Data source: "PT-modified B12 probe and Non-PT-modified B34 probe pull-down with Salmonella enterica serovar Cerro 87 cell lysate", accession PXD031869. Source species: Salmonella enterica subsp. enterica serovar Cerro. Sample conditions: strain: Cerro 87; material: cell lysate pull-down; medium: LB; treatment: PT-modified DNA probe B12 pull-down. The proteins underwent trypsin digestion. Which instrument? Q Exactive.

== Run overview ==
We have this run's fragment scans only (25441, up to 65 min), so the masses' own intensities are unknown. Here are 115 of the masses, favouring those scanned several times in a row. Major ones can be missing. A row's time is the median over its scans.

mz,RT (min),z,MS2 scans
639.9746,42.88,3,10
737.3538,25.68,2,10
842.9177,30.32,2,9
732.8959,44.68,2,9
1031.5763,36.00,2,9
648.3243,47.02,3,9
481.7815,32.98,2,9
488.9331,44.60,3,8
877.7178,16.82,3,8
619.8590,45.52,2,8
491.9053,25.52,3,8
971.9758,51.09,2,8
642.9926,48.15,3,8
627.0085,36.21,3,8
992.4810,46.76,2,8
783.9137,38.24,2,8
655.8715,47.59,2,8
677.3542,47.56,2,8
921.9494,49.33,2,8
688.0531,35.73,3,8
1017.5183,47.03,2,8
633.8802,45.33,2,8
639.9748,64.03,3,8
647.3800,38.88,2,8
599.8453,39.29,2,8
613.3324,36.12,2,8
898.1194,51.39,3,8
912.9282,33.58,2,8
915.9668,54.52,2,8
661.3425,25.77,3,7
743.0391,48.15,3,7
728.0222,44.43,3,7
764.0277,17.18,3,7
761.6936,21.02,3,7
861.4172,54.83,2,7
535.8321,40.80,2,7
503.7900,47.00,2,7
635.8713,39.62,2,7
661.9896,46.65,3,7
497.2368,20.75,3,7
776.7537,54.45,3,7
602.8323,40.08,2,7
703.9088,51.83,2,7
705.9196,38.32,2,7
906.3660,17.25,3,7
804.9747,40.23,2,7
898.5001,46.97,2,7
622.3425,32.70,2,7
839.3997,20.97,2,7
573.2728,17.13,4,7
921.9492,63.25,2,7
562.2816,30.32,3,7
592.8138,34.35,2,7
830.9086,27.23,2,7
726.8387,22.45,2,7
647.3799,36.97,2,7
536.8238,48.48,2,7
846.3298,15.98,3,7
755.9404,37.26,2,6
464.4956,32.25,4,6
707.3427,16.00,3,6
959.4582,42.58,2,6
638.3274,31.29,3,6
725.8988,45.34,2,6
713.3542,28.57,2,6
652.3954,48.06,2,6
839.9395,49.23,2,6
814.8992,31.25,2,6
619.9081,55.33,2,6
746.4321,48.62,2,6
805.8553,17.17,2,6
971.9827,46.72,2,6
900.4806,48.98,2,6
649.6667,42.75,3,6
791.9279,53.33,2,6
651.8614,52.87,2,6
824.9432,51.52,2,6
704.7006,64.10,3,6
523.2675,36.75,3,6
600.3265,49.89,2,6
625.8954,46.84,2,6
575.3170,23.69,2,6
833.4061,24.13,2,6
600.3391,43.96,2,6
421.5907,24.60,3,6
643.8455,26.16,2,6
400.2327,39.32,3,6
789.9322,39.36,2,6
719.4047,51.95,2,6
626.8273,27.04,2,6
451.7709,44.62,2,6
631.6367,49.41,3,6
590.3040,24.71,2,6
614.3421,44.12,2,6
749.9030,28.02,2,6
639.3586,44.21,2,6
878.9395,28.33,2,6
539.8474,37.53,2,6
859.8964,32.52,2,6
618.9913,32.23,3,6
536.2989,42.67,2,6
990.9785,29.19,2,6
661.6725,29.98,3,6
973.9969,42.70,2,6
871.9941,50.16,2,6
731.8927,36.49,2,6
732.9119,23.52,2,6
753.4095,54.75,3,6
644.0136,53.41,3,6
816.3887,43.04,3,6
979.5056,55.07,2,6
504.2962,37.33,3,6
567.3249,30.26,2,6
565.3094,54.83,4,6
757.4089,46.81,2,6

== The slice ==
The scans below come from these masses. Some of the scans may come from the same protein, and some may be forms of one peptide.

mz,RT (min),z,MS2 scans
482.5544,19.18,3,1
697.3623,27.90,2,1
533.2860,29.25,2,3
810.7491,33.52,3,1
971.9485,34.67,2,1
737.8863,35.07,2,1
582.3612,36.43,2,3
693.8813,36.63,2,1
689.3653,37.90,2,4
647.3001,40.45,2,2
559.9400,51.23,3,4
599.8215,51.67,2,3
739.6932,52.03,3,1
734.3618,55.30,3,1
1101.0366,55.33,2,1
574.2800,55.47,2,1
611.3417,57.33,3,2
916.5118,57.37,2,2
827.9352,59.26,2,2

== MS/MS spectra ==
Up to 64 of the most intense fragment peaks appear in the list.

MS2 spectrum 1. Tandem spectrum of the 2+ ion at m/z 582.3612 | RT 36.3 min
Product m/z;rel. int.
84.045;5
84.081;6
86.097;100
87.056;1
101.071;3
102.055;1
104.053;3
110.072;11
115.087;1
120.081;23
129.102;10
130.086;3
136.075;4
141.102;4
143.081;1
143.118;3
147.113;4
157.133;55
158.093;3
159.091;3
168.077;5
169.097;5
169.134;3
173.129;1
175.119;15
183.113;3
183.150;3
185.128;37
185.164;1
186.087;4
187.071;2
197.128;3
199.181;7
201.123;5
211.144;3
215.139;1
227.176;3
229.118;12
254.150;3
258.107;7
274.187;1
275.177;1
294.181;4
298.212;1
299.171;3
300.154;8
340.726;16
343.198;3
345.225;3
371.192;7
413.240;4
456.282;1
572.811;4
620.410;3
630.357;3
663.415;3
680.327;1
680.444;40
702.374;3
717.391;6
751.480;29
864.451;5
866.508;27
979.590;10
ID: AIIDAPPVLVR
Confidence: 0.99
Ion assignments: 175.119 y1; 274.187 y2; 680.444 y6; 340.726 y6++; 751.480 y7; 866.508 y8; 979.590 y9; 185.128 b2; 298.212 b3; 413.240 b4; 158.093 y1-NH3; 663.415 y6-NH3; 157.133 a2; 141.102 AP-CO internal; 169.097 AP internal; 169.134 PV-CO internal; 187.071 DA internal; 197.128 PV internal; 199.181 II-CO internal; 201.123 ID-CO internal; 227.176 II internal; 229.118 ID internal; 294.181 PPV internal; 300.154 IDA internal; 86.097 imm L/I

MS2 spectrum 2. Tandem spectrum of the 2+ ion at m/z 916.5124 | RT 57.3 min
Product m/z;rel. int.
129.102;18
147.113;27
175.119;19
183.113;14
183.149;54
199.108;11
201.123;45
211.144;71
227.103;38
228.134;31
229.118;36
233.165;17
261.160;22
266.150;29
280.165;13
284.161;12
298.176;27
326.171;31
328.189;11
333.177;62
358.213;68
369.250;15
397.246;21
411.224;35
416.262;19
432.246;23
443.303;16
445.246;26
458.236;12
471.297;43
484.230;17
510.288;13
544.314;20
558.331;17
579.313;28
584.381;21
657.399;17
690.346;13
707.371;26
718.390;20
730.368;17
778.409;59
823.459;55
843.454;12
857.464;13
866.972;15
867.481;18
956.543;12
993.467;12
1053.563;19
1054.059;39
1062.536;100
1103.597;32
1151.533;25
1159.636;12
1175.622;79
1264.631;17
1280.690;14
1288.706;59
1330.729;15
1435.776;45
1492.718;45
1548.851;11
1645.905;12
ID: VSPLFLLFHAQFVGEK
Confidence: 0.99
Ion assignments: 147.113 y1; 333.177 y3; 432.246 y4; 579.313 y5; 707.371 y6; 778.409 y7; 458.236 y8++; 1062.536 y9; 1175.622 y10; 1288.706 y11; 1435.776 y12; 718.390 y12++; 1548.851 y13; 1645.905 y14; 823.459 y14++; 866.972 y15++; 284.161 b3; 397.246 b4; 544.314 b5; 657.399 b6; 843.454 b15++; 129.102 y1-H2O; 690.346 y6-NH3; 266.150 b3-H2O; 369.250 a4; 183.149 PL-CO internal; 211.144 PL internal; 233.165 LF-CO internal; 261.160 LF internal; 280.165 SPL-H2O internal; 298.176 SPL internal; 358.213 PLF internal; 445.246 SPLF internal; 471.297 PLFL internal; 484.230 FHAQ internal; 584.381 PLFLL internal; 867.481 y15++ iso1

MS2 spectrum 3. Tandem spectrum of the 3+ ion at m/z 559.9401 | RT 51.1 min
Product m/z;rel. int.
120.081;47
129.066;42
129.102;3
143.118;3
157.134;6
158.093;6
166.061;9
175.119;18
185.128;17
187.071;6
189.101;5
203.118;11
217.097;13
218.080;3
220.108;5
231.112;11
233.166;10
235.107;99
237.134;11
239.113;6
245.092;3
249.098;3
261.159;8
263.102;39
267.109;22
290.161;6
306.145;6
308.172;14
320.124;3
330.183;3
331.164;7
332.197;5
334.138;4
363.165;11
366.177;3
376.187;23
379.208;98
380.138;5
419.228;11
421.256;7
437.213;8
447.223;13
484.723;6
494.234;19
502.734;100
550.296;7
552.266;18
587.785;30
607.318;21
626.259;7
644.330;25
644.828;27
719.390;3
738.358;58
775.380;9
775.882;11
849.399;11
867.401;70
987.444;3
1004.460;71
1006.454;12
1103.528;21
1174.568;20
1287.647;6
ID: none found

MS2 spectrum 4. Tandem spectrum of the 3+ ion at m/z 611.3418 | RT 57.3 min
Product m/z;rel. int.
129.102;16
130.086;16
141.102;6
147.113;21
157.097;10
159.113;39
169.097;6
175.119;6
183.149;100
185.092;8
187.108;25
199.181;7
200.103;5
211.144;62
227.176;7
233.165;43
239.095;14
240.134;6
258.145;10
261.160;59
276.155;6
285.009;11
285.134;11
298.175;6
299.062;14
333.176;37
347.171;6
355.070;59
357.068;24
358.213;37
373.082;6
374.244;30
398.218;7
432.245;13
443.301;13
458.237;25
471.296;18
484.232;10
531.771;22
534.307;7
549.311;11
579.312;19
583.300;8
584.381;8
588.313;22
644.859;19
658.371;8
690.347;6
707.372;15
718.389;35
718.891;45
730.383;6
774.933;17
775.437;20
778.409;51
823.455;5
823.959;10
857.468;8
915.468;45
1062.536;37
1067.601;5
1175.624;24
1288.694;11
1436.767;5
Same neutral mass as scan 2, at another charge and at about the same time. Recurring here: that scan's y6, y7, y8++, y9, y10, y11, y12++ and y14++.
ID: VSPLFLLFHAQFVGEK
Confidence: 0.99
Ion assignments: 147.113 y1; 276.155 y2; 333.176 y3; 432.245 y4; 579.312 y5; 707.372 y6; 778.409 y7; 915.468 y8; 458.237 y8++; 1062.536 y9; 531.771 y9++; 1175.624 y10; 588.313 y10++; 1288.694 y11; 644.859 y11++; 718.389 y12++; 774.933 y13++; 823.455 y14++; 549.311 y14+++; 187.108 b2; 129.102 y1-H2O; 130.086 y1-NH3; 258.145 y2-H2O; 690.347 y6-NH3; 169.097 b2-H2O; 159.113 a2; 157.097 VG internal; 183.149 PL-CO internal; 185.092 SP internal; 199.181 LL-CO internal; 200.103 AQ internal; 211.144 PL internal; 227.176 LL internal; 233.165 LF-CO internal; 261.160 LF internal; 285.134 FH internal; 298.175 SPL internal; 347.171 AQF internal; 358.213 PLF internal; 374.244 LFL internal; 398.218 LFH internal; 471.296 PLFL internal; 484.232 FHAQ internal; 584.381 PLFLL internal; 718.891 y12++ iso1; 775.437 y13++ iso1; 823.959 y14++ iso1

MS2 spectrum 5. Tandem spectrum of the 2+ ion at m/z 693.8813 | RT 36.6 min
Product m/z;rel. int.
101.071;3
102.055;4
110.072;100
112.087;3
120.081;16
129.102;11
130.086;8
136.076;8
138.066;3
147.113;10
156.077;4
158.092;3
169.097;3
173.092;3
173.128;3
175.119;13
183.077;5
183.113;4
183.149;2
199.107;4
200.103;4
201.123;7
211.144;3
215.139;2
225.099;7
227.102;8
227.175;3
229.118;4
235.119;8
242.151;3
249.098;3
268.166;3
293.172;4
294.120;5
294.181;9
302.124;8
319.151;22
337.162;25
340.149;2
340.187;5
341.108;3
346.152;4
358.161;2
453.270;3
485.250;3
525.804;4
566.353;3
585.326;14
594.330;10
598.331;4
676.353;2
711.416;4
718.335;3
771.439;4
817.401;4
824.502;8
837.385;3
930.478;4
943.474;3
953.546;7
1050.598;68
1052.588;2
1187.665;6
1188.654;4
ID: AQHPEILLFYR
Confidence: 0.99
Ion assignments: 175.119 y1; 485.250 y3; 598.331 y4; 711.416 y5; 824.502 y6; 953.546 y7; 1050.598 y8; 525.804 y8++; 1187.665 y9; 594.330 y9++; 200.103 b2; 337.162 b3; 158.092 y1-NH3; 585.326 y9-H2O++; 183.077 b2-NH3; 319.151 b3-H2O; 199.107 PE-CO internal; 227.102 PE internal; 227.175 IL internal; 235.119 HP internal; 340.187 PEI internal; 453.270 PEIL internal; 566.353 PEILL internal; 101.071 imm Q; 102.055 imm E; 110.072 imm H; 112.087 imm R-NH3; 120.081 imm F; 136.076 imm Y

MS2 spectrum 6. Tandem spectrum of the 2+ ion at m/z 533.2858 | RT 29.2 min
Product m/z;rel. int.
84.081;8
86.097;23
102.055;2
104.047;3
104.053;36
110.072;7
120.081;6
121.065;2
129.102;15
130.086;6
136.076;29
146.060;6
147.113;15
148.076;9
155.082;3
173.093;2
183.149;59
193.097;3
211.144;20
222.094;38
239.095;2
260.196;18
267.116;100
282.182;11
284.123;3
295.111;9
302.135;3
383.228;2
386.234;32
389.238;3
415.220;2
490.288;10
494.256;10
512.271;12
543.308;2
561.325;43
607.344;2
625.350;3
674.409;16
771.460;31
ID: MYPIATELK
Confidence: 0.99
Ion assignments: 147.113 y1; 260.196 y2; 389.238 y3; 490.288 y4; 561.325 y5; 674.409 y6; 771.460 y7; 386.234 y7++; 295.111 b2; 129.102 y1-H2O; 130.086 y1-NH3; 543.308 y5-H2O; 267.116 a2; 155.082 AT-H2O internal; 173.093 AT internal; 183.149 PI-CO internal; 211.144 PI internal; 282.182 PIA internal; 284.123 ATE-H2O internal; 302.135 ATE internal; 383.228 PIAT internal; 415.220 IATE internal; 512.271 PIATE internal; 84.081 imm K-NH3; 86.097 imm L/I; 102.055 imm E; 104.053 imm M; 136.076 imm Y

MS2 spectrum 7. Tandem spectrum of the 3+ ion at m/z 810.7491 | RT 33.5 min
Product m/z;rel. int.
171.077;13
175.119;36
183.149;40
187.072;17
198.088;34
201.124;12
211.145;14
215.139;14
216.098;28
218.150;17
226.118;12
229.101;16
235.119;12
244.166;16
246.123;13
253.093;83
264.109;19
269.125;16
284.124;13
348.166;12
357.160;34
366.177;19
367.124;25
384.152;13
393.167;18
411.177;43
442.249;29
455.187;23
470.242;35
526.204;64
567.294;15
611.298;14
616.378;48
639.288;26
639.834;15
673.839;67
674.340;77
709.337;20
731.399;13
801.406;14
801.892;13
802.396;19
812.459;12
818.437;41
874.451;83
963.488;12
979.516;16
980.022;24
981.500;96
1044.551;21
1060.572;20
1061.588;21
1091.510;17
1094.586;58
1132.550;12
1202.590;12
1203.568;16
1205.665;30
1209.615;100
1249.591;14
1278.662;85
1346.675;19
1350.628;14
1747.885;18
ID: GASAGEPIPMAGIPHHAVENYLAK
Confidence: 0.90
Ion assignments: 218.150 y2; 1044.551 y9; 1278.662 y11; 639.834 y11++; 1747.885 y16; 874.451 y16++; 979.516 y18++; 216.098 b3; 201.124 y2-NH3; 818.437 y7-H2O; 198.088 b3-H2O; 269.125 b4-H2O; 455.187 b6-H2O; 284.124 GEP internal; 357.160 PMAG internal; 470.242 PMAGI internal; 567.294 PIPMAG internal; 980.022 y18++ iso1

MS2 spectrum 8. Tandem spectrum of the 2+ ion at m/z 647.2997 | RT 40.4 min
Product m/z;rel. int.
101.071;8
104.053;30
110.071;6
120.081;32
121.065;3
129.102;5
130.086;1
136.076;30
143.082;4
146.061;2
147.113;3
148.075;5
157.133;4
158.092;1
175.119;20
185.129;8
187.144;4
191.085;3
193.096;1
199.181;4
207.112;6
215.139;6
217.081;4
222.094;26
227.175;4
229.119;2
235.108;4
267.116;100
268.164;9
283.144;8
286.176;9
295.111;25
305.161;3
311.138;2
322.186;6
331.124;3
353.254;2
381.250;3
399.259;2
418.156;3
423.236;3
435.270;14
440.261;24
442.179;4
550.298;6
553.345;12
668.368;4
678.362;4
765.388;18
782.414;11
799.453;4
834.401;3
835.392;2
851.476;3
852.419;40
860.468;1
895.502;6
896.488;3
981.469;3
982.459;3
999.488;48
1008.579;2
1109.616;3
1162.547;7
ID: MYFSSQDIFR
Confidence: 0.99
Ion assignments: 175.119 y1; 322.186 y2; 435.270 y3; 550.298 y4; 678.362 y5; 765.388 y6; 852.419 y7; 999.488 y8; 1162.547 y9; 295.111 b2; 442.179 b3; 158.092 y1-NH3; 305.161 y2-NH3; 834.401 y7-H2O; 835.392 y7-NH3; 981.469 y8-H2O; 982.459 y8-NH3; 267.116 a2; 207.112 FS-CO internal; 229.119 DI internal; 235.108 FS internal; 283.144 YF-CO internal; 311.138 YF internal; 331.124 SQD internal; 418.156 SSQD internal; 101.071 imm Q; 104.053 imm M; 120.081 imm F; 136.076 imm Y
Apparently also in the isolation window: LATLLNDIPPAR (2+), giving 185.129 b2; 286.176 b3; 399.259 b4; 440.261 y4; 553.345 y5; 668.368 y6; 782.414 y7; 895.502 y8; 1008.579 y9

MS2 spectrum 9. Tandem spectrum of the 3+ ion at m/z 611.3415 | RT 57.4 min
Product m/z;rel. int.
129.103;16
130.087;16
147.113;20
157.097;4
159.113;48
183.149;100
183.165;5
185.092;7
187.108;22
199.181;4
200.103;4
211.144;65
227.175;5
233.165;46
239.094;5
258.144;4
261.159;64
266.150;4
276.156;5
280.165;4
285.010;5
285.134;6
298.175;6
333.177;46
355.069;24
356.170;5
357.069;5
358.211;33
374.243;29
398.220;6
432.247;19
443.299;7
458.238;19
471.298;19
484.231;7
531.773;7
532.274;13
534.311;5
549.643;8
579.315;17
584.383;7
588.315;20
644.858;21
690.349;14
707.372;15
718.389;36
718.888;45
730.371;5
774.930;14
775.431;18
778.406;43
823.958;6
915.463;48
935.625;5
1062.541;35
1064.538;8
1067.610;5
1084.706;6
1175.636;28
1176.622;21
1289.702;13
The same precursor as scan 4 and at about the same time. The peaks in common include scan 4's y8++, y9, y9++, y10, y10++, y11++, y12++ and y13++.
ID: VSPLFLLFHAQFVGEK
Confidence: 0.99
Ion assignments: 147.113 y1; 276.156 y2; 333.177 y3; 432.247 y4; 579.315 y5; 707.372 y6; 778.406 y7; 915.463 y8; 458.238 y8++; 1062.541 y9; 531.773 y9++; 1175.636 y10; 588.315 y10++; 644.858 y11++; 718.389 y12++; 774.930 y13++; 187.108 b2; 129.103 y1-H2O; 130.087 y1-NH3; 258.144 y2-H2O; 690.349 y6-NH3; 266.150 b3-H2O; 159.113 a2; 157.097 VG internal; 183.149 PL-CO internal; 185.092 SP internal; 199.181 LL-CO internal; 200.103 AQ internal; 211.144 PL internal; 227.175 LL internal; 233.165 LF-CO internal; 261.159 LF internal; 280.165 SPL-H2O internal; 285.134 FH internal; 298.175 SPL internal; 356.170 FHA internal; 358.211 PLF internal; 374.243 LFL internal; 398.220 LFH internal; 471.298 PLFL internal; 484.231 FHAQ internal; 584.383 PLFLL internal; 718.888 y12++ iso1; 775.431 y13++ iso1

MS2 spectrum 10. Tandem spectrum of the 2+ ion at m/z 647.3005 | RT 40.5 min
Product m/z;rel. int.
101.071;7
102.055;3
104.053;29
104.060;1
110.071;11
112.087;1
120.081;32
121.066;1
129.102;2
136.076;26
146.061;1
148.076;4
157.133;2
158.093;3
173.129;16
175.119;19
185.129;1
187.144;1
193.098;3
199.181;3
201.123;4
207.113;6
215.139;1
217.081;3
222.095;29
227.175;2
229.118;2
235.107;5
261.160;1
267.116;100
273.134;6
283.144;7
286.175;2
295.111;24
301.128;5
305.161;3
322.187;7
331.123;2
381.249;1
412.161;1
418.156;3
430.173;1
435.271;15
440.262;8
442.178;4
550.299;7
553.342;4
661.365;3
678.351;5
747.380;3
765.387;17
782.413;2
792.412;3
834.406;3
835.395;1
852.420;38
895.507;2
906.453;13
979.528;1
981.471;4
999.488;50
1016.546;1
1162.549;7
The same precursor as scan 8 and at about the same time. Recurring here: that scan's y2, y3, y4, y5, y6, y7, y8 and y9.
ID: MYFSSQDIFR
Confidence: 0.99
Ion assignments: 175.119 y1; 322.187 y2; 435.271 y3; 550.299 y4; 678.351 y5; 765.387 y6; 852.420 y7; 999.488 y8; 1162.549 y9; 295.111 b2; 442.178 b3; 158.093 y1-NH3; 305.161 y2-NH3; 747.380 y6-H2O; 834.406 y7-H2O; 835.395 y7-NH3; 981.471 y8-H2O; 267.116 a2; 201.123 DI-CO internal; 207.113 FS-CO internal; 229.118 DI internal; 235.107 FS internal; 261.160 IF internal; 331.123 SQD internal; 418.156 SSQD internal; 101.071 imm Q; 104.053 imm M; 112.087 imm R-NH3; 120.081 imm F; 136.076 imm Y
Apparently also in the isolation window: LATLLNDIPPAR (2+), giving 185.129 b2; 286.175 b3; 440.262 y4; 553.342 y5; 782.413 y7

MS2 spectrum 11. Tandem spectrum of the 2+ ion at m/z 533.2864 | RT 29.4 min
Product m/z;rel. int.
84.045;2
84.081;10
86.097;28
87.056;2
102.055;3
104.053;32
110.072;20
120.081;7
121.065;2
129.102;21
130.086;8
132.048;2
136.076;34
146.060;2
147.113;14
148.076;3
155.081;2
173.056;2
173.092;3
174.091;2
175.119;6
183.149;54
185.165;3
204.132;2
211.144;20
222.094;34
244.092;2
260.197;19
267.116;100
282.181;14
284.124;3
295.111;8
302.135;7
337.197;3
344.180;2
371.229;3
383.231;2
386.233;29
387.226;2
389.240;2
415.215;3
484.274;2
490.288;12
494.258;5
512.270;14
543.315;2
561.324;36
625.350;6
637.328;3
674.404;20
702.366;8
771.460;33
The same precursor as scan 6 and at about the same time. Shared peaks include that scan's y1, y2, y3, y4, y5, y6, y7 and y7++.
ID: MYPIATELK
Confidence: 0.99
Ion assignments: 147.113 y1; 260.197 y2; 389.240 y3; 490.288 y4; 561.324 y5; 674.404 y6; 771.460 y7; 386.233 y7++; 295.111 b2; 129.102 y1-H2O; 130.086 y1-NH3; 371.229 y3-H2O; 543.315 y5-H2O; 267.116 a2; 155.081 AT-H2O internal; 173.092 AT internal; 183.149 PI-CO internal; 211.144 PI internal; 282.181 PIA internal; 284.124 ATE-H2O internal; 302.135 ATE internal; 344.180 TEL internal; 383.231 PIAT internal; 415.215 IATE internal; 512.270 PIATE internal; 625.350 PIATEL internal; 84.045 imm E-H2O; 84.081 imm K-NH3; 86.097 imm L/I; 102.055 imm E; 104.053 imm M; 136.076 imm Y

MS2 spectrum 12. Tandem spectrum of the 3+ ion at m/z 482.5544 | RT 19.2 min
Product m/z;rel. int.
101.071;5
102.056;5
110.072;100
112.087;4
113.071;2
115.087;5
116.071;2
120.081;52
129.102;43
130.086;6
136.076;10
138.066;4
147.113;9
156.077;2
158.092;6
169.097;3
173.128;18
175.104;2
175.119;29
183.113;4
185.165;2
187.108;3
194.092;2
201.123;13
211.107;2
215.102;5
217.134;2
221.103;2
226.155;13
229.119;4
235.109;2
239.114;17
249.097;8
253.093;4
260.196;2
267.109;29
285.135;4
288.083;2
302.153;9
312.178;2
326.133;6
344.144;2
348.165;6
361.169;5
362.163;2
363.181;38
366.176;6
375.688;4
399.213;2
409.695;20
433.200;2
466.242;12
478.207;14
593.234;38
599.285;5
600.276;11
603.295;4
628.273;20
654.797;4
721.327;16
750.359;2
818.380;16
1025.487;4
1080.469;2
ID: HEVDFPKDDGMR
Confidence: 0.99
Ion assignments: 175.119 y1; 363.181 y3; 478.207 y4; 593.234 y5; 721.327 y6; 361.169 y6++; 818.380 y7; 409.695 y7++; 1080.469 y9; 654.797 y11++; 267.109 b2; 366.176 b3; 628.273 b5; 158.092 y1-NH3; 249.097 b2-H2O; 348.165 b3-H2O; 239.114 a2; 600.276 a5; 187.108 VD-CO internal; 201.123 EV-CO internal; 211.107 EV-H2O internal; 215.102 VD internal; 226.155 PK internal; 229.119 EV internal; 288.083 DDG internal; 326.133 EVD-H2O internal; 344.144 EVD internal; 102.056 imm E; 110.072 imm H; 112.087 imm R-NH3; 120.081 imm F

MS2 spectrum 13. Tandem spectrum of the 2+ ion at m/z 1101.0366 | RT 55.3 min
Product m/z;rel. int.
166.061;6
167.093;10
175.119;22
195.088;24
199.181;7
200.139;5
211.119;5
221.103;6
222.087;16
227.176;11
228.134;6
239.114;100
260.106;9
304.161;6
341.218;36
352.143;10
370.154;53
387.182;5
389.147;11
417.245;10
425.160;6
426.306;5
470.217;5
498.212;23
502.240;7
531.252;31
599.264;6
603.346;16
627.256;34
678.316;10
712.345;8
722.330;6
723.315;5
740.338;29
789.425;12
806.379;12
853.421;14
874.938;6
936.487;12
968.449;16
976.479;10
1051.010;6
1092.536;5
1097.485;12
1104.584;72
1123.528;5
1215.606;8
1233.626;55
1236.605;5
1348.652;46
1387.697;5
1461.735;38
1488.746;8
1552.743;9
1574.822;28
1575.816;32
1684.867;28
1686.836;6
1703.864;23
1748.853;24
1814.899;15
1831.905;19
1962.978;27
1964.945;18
ID: THMQELLDEPAFWSVLER
Confidence: 0.99
Ion assignments: 175.119 y1; 304.161 y2; 417.245 y3; 603.346 y5; 789.425 y6; 936.487 y7; 1104.584 y9; 1233.626 y10; 1348.652 y11; 1461.735 y12; 1574.822 y13; 1703.864 y14; 1831.905 y15; 239.114 b2; 370.154 b3; 498.212 b4; 627.256 b5; 740.338 b6; 853.421 b7; 968.449 b8; 1097.485 b9; 1215.606 y10-H2O; 1686.836 y14-NH3; 1814.899 y15-NH3; 221.103 b2-H2O; 352.143 b3-H2O; 722.330 b6-H2O; 723.315 b6-NH3; 211.119 a2; 470.217 a4; 599.264 a5; 712.345 a6; 199.181 LL-CO internal; 227.176 LL internal; 260.106 MQ internal; 389.147 MQE internal; 1575.816 y13 iso1

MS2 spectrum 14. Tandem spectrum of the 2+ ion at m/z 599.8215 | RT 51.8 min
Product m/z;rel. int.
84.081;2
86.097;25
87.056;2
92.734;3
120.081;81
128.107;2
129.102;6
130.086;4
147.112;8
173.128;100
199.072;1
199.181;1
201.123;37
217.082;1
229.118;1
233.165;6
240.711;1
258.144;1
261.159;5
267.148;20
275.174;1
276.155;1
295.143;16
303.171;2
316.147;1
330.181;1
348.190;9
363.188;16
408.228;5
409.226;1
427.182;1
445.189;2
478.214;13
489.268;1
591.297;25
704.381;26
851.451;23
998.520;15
ID: SLFFILDSEK
Confidence: 0.99
Ion assignments: 147.112 y1; 276.155 y2; 363.188 y3; 478.214 y4; 591.297 y5; 704.381 y6; 851.451 y7; 998.520 y8; 201.123 b2; 348.190 b3; 129.102 y1-H2O; 130.086 y1-NH3; 258.144 y2-H2O; 330.181 b3-H2O; 173.128 a2; 199.072 SE-H2O internal; 217.082 SE internal; 229.118 LD internal; 233.165 LF-CO internal; 261.159 LF internal; 267.148 FF-CO internal; 295.143 FF internal; 316.147 LDS internal; 408.228 LFF internal; 445.189 LDSE internal; 489.268 FILD internal; 84.081 imm K-NH3; 86.097 imm L/I; 120.081 imm F

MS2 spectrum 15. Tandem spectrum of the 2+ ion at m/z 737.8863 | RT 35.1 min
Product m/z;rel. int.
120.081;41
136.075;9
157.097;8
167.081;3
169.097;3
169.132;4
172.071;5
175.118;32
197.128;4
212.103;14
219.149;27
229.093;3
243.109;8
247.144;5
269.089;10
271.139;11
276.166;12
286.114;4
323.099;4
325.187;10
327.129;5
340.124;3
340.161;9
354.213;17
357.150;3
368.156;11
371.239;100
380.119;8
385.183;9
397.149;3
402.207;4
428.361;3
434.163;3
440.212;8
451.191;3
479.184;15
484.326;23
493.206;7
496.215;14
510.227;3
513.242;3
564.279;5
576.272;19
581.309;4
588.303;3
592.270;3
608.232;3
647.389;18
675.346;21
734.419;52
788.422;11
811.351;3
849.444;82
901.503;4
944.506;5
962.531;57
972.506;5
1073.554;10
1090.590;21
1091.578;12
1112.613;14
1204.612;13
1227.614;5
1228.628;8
ID: VGNNQLDSYLPVR
Confidence: 0.99
Ion assignments: 175.118 y1; 371.239 y3; 484.326 y4; 647.389 y5; 734.419 y6; 849.444 y7; 962.531 y8; 1090.590 y9; 157.097 b2; 271.139 b3; 385.183 b4; 513.242 b5; 354.213 y3-NH3; 1073.554 y9-NH3; 368.156 b4-NH3; 496.215 b5-NH3; 811.351 b8-NH3; 169.132 PV-CO internal; 172.071 GN internal; 197.128 PV internal; 229.093 NN internal; 243.109 NQ internal; 286.114 GNN internal; 357.150 NNQ internal; 136.075 imm Y
Apparently also in the isolation window: FVDPNLLVGNETR (2+), giving 247.144 b2; 276.166 y2; 576.272 y5; 675.346 y6; 788.422 y7; 1112.613 y10

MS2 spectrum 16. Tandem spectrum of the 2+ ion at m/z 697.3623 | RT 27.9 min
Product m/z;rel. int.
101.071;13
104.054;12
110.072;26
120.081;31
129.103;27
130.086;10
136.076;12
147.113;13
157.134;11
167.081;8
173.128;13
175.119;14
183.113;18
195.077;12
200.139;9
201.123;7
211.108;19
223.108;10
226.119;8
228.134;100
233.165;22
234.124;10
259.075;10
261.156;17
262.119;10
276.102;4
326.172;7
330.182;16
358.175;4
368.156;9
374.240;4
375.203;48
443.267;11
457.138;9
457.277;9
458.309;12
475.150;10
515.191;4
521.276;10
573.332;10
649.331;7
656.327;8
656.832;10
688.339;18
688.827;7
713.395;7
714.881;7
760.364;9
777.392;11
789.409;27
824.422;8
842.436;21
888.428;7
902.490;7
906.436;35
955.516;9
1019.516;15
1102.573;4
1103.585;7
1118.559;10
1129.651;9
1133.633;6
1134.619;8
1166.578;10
ID: LNFIEQQM(ox)LNK
Confidence: 0.99
Ion assignments: 147.113 y1; 261.156 y2; 374.240 y3; 521.276 y4; 649.331 y5; 777.392 y6; 906.436 y7; 1019.516 y8; 1166.578 y9; 228.134 b2; 375.203 b3; 129.103 y1-H2O; 130.086 y1-NH3; 457.277 y4-CH4SO; 713.395 y6-CH4SO; 760.364 y6-NH3; 842.436 y7-CH4SO; 888.428 y7-H2O; 955.516 y8-CH4SO; 211.108 b2-NH3; 358.175 b3-NH3; 200.139 a2; 234.124 NF-CO internal; 262.119 NF internal; 276.102 QM(ox) internal; 101.071 imm Q; 104.054 imm M; 120.081 imm F

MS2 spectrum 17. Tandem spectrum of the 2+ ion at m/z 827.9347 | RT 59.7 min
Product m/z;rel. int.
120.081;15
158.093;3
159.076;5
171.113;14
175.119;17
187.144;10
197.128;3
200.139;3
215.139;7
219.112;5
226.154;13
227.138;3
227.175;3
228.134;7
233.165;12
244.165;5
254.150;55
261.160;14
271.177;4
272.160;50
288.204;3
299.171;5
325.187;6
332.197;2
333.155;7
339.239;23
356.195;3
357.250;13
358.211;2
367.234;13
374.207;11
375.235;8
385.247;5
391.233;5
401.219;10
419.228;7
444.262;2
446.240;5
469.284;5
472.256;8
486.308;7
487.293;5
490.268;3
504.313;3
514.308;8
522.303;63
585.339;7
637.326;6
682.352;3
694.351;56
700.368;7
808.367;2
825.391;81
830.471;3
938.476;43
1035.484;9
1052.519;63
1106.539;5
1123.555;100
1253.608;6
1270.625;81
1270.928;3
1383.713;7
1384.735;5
ID: LGTLFANLMGDFSLR
Confidence: 0.99
Ion assignments: 175.119 y1; 288.204 y2; 375.235 y3; 522.303 y4; 637.326 y5; 694.351 y6; 825.391 y7; 938.476 y8; 1052.519 y9; 1123.555 y10; 1270.625 y11; 1383.713 y12; 171.113 b2; 272.160 b3; 385.247 b4; 830.471 b8; 158.093 y1-NH3; 271.177 y2-NH3; 358.211 y3-NH3; 808.367 y7-NH3; 1035.484 y9-NH3; 1106.539 y10-NH3; 1253.608 y11-NH3; 254.150 b3-H2O; 367.234 b4-H2O; 585.339 b6-H2O; 700.368 b7-NH3; 244.165 a3; 357.250 a4; 159.076 GT internal; 187.144 TL-CO internal; 197.128 TL-H2O internal; 200.139 NL-CO internal; 215.139 TL internal; 219.112 FA internal; 228.134 NL internal; 233.165 LF-CO internal; 261.160 LF internal; 299.171 ANL internal; 332.197 LFA internal; 333.155 FAN internal; 419.228 GTLF internal; 446.240 LFAN internal; 120.081 imm F

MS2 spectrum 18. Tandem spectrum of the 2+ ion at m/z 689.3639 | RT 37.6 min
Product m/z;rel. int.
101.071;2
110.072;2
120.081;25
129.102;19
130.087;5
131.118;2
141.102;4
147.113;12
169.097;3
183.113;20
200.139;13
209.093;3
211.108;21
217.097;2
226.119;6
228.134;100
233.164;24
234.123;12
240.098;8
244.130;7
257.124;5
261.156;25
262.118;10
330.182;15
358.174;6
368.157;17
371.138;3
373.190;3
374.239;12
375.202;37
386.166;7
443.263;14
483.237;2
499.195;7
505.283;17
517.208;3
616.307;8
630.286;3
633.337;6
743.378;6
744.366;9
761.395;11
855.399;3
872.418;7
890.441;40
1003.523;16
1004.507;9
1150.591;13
Relative to scan 16, this peptide measures about 16.00 Da lighter. Recurring here: scan 16's b2, b3, y1, y2 and y3. Moved by the same mass: that scan's y4 to 505.283, y5 to 633.337, y6 to 761.395, y7 to 890.441, y8 to 1003.523.
ID: LNFIEQQMLNK
Confidence: 0.99
Ion assignments: 147.113 y1; 261.156 y2; 374.239 y3; 505.283 y4; 633.337 y5; 761.395 y6; 890.441 y7; 1003.523 y8; 1150.591 y9; 228.134 b2; 375.202 b3; 129.102 y1-H2O; 130.087 y1-NH3; 244.130 y2-NH3; 616.307 y5-NH3; 744.366 y6-NH3; 211.108 b2-NH3; 358.174 b3-NH3; 200.139 a2; 234.123 NF-CO internal; 257.124 QQ internal; 262.118 NF internal; 368.157 EQQ-H2O internal; 373.190 QML internal; 386.166 EQQ internal; 517.208 EQQM internal; 101.071 imm Q; 120.081 imm F

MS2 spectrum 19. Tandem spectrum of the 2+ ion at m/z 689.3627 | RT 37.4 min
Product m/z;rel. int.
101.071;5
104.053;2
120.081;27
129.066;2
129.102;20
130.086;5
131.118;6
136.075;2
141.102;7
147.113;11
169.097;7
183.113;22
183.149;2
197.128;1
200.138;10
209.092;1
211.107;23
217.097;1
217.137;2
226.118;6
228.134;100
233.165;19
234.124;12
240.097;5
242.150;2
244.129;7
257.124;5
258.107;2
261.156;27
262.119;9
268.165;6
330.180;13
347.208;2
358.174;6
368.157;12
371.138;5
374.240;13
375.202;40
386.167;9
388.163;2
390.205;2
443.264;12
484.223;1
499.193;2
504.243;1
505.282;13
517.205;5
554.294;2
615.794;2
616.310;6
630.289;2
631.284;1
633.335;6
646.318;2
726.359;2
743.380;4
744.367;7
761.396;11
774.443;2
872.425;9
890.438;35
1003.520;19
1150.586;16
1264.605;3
Same precursor as scan 18 and at about the same time. Shared peaks include scan 18's y2, y3, y4, y5, y6, y7, y8 and y9.
ID: LNFIEQQMLNK
Confidence: 0.99
Ion assignments: 147.113 y1; 261.156 y2; 374.240 y3; 505.282 y4; 633.335 y5; 761.396 y6; 890.438 y7; 1003.520 y8; 1150.586 y9; 228.134 b2; 375.202 b3; 129.102 y1-H2O; 130.086 y1-NH3; 244.129 y2-NH3; 616.310 y5-NH3; 744.367 y6-NH3; 872.425 y7-H2O; 211.107 b2-NH3; 358.174 b3-NH3; 200.138 a2; 347.208 a3; 234.124 NF-CO internal; 240.097 EQ-H2O internal; 257.124 QQ internal; 258.107 EQ internal; 262.119 NF internal; 368.157 EQQ-H2O internal; 386.167 EQQ internal; 388.163 QQM internal; 390.205 FIE internal; 504.243 NFIE internal; 517.205 EQQM internal; 101.071 imm Q; 104.053 imm M; 120.081 imm F

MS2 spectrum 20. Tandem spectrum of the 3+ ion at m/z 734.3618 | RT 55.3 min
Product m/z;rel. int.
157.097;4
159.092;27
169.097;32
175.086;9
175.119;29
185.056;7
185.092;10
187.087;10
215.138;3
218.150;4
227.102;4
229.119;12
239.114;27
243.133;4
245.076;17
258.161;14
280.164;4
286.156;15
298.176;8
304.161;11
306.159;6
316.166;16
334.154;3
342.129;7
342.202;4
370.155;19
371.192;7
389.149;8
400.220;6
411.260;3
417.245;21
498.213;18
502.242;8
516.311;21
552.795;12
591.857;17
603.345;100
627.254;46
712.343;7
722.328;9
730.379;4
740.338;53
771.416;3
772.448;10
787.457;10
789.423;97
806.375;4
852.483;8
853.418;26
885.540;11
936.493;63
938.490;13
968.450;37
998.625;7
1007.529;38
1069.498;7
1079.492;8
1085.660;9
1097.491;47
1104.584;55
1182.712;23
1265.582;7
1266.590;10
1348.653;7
Same neutral mass as scan 13, in a different charge state and at about the same time. The peaks in common include that scan's y1, y2, y3, y5, y6, y7, y9 and y11.
ID: THMQELLDEPAFWSVLER
Confidence: 0.99
Ion assignments: 175.119 y1; 304.161 y2; 417.245 y3; 516.311 y4; 603.345 y5; 789.423 y6; 936.493 y7; 1007.529 y8; 1104.584 y9; 552.795 y9++; 1348.653 y11; 239.114 b2; 370.155 b3; 498.213 b4; 627.254 b5; 740.338 b6; 853.418 b7; 968.450 b8; 1097.491 b9; 1265.582 b11; 400.220 y3-NH3; 771.416 y6-H2O; 722.328 b6-H2O; 712.343 a6; 1069.498 a9; 169.097 PA internal; 215.138 EL-CO internal; 227.102 EP internal; 229.119 LD internal; 243.133 EL internal; 245.076 DE internal; 306.159 FW-CO internal; 316.166 PAF internal; 334.154 FW internal; 342.129 DEP internal; 342.202 LLD internal; 371.192 QEL internal; 389.149 MQE internal; 502.242 PAFW internal; 159.092 imm W; 1266.590 b11 iso1
Apparently also in the isolation window: VWPSILEQIAIAK (2+), giving 218.150 y2; 286.156 b2; 885.540 y8; 998.625 y9; 1085.660 y10; 1182.712 y11

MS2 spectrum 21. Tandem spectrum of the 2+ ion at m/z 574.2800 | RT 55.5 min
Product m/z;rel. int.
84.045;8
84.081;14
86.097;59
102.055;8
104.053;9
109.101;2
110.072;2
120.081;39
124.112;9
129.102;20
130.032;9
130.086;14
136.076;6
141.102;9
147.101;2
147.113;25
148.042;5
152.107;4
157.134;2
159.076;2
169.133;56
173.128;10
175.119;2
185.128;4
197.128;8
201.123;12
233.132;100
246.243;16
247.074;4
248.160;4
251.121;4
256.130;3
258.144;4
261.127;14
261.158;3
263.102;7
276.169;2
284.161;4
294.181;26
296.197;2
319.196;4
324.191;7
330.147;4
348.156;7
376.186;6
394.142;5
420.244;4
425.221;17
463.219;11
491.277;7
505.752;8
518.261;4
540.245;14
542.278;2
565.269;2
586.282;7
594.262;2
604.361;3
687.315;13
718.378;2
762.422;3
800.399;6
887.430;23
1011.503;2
ID: M(ox)ISLFDMFK
Confidence: 0.99
Ion assignments: 147.113 y1; 294.181 y2; 425.221 y3; 540.245 y4; 687.315 y5; 800.399 y6; 887.430 y7; 261.127 b2; 348.156 b3; 129.102 y1-H2O; 130.086 y1-NH3; 276.169 y2-H2O; 197.128 b2-CH4SO; 284.161 b3-CH4SO; 330.147 b3-H2O; 233.132 a2; 542.278 parent-CH4SO++; 565.269 parent-H2O++; 173.128 IS-CO internal; 201.123 IS internal; 247.074 DM internal; 261.158 LF internal; 263.102 FD internal; 376.186 LFD internal; 394.142 FDM internal; 463.219 SLFD internal; 84.081 imm K-NH3; 86.097 imm L/I; 104.053 imm M; 120.081 imm F

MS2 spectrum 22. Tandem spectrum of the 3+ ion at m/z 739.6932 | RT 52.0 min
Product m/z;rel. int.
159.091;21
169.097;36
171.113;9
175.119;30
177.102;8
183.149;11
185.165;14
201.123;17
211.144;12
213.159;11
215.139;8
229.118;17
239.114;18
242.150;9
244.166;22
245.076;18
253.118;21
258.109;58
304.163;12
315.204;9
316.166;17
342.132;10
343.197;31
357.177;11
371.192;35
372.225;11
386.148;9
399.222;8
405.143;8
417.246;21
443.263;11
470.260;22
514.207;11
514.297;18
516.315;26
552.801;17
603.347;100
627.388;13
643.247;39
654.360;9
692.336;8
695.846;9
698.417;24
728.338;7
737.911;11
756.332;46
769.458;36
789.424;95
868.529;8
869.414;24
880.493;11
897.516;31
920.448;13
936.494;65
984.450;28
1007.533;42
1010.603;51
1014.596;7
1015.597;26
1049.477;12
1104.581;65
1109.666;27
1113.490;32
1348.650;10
Against scan 20, the neutral mass is about 15.99 Da heavier. The peaks in common include scan 20's y4, y5, y6, y7, y8, y9, y9++ and y11. Shifted by that mass: that scan's b3 to 386.148, b4 to 514.207, b5 to 643.247, b6 to 756.332, b7 to 869.414.
ID: THM(ox)QELLDEPAFWSVLER
Confidence: 0.99
Ion assignments: 175.119 y1; 304.163 y2; 417.246 y3; 516.315 y4; 603.347 y5; 789.424 y6; 936.494 y7; 1007.533 y8; 1104.581 y9; 552.801 y9++; 1348.650 y11; 239.114 b2; 386.148 b3; 514.207 b4; 643.247 b5; 756.332 b6; 869.414 b7; 984.450 b8; 1113.490 b9; 692.336 b6-CH4SO; 920.448 b8-CH4SO; 728.338 a6; 169.097 PA internal; 185.165 VL-CO internal; 201.123 LD-CO internal; 213.159 VL internal; 229.118 LD internal; 245.076 DE internal; 316.166 PAF internal; 342.132 DEP internal; 405.143 M(ox)QE internal; 159.091 imm W
Apparently also in the isolation window: AADIVLQAAIAAGAPK (2+), giving 244.166 y2; 258.109 b3; 315.204 y3; 371.192 b4; 372.225 y4; 443.263 y5; 470.260 b5; 514.297 y6; 698.417 y8; 769.458 y9; 897.516 y10; 1010.603 y11; 1109.666 y12

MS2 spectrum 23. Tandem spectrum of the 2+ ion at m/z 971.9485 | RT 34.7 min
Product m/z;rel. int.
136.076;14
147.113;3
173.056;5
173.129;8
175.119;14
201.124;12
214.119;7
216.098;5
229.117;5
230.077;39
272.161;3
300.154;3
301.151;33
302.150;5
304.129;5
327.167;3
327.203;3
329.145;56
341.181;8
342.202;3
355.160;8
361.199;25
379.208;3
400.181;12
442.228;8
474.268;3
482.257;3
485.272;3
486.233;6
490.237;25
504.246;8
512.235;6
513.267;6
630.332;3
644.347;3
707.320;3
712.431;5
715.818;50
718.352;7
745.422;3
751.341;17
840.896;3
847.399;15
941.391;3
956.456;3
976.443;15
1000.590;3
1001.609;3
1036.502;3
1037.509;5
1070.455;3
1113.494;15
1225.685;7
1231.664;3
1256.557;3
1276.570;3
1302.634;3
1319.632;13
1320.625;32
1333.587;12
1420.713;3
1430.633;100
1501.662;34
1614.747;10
ID: DGGVIAPGYHEELDEWR
Confidence: 0.99
Ion assignments: 175.119 y1; 361.199 y2; 490.237 y3; 718.352 y5; 847.399 y6; 976.443 y7; 1113.494 y8; 1276.570 y9; 1333.587 y10; 1430.633 y11; 715.818 y11++; 1501.662 y12; 751.341 y12++; 1614.747 y13; 173.056 b2; 230.077 b3; 329.145 b4; 442.228 b5; 513.267 b6; 1320.625 b13-H2O; 301.151 a4; 485.272 a6; 201.124 LD-CO internal; 214.119 GGV internal; 229.117 LD internal; 327.203 GGVI internal; 136.076 imm Y

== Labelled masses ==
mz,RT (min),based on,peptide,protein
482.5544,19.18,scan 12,HEVDFPKDDGMR,sdaA
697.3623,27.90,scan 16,LNFIEQQM(ox)LNK,dptG
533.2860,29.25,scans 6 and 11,MYPIATELK,dptG
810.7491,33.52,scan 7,GASAGEPIPMAGIPHHAVENYLAK,mutS
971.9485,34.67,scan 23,DGGVIAPGYHEELDEWR,mutS
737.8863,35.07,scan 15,VGNNQLDSYLPVR,dptG
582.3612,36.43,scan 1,AIIDAPPVLVR,mutS
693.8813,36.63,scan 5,AQHPEILLFYR,mutS
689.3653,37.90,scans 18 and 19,LNFIEQQMLNK,dptG
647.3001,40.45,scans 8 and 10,MYFSSQDIFR,dptG
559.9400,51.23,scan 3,unknown,-
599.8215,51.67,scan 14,SLFFILDSEK,dptG
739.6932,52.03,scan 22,THM(ox)QELLDEPAFWSVLER,dptG
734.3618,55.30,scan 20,THMQELLDEPAFWSVLER,dptG
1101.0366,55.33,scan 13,THMQELLDEPAFWSVLER,dptG
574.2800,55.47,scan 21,M(ox)ISLFDMFK,sdaA
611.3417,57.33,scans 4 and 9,VSPLFLLFHAQFVGEK,dptG
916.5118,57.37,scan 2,VSPLFLLFHAQFVGEK,dptG
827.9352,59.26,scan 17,LGTLFANLMGDFSLR,dptG

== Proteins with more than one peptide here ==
- Scans 1, 5, 7 and 23: 4 peptides of DNA mismatch repair protein MutS (mutS, P0A1Y0). These scans cover residues 24-34, 61-84 and 412-439 of its 855 residues.
- Scans 2, 4, 6, 8, 9, 10, 11, 13, 14, 15, 16, 17, 18, 19, 20 and 22: 8 peptides of DNA phosphorothioation protein DptG (dptG, E2D682). These scans cover residues 1-22, 60-103, 114-128, 135-145 and 221-230 of its 440 residues.
- Scans 12 and 21: 2 peptides of L-serine dehydratase (sdaA, A0A2T9Q3S3). These scans cover residues 1-9 and 103-114 of its 454 residues.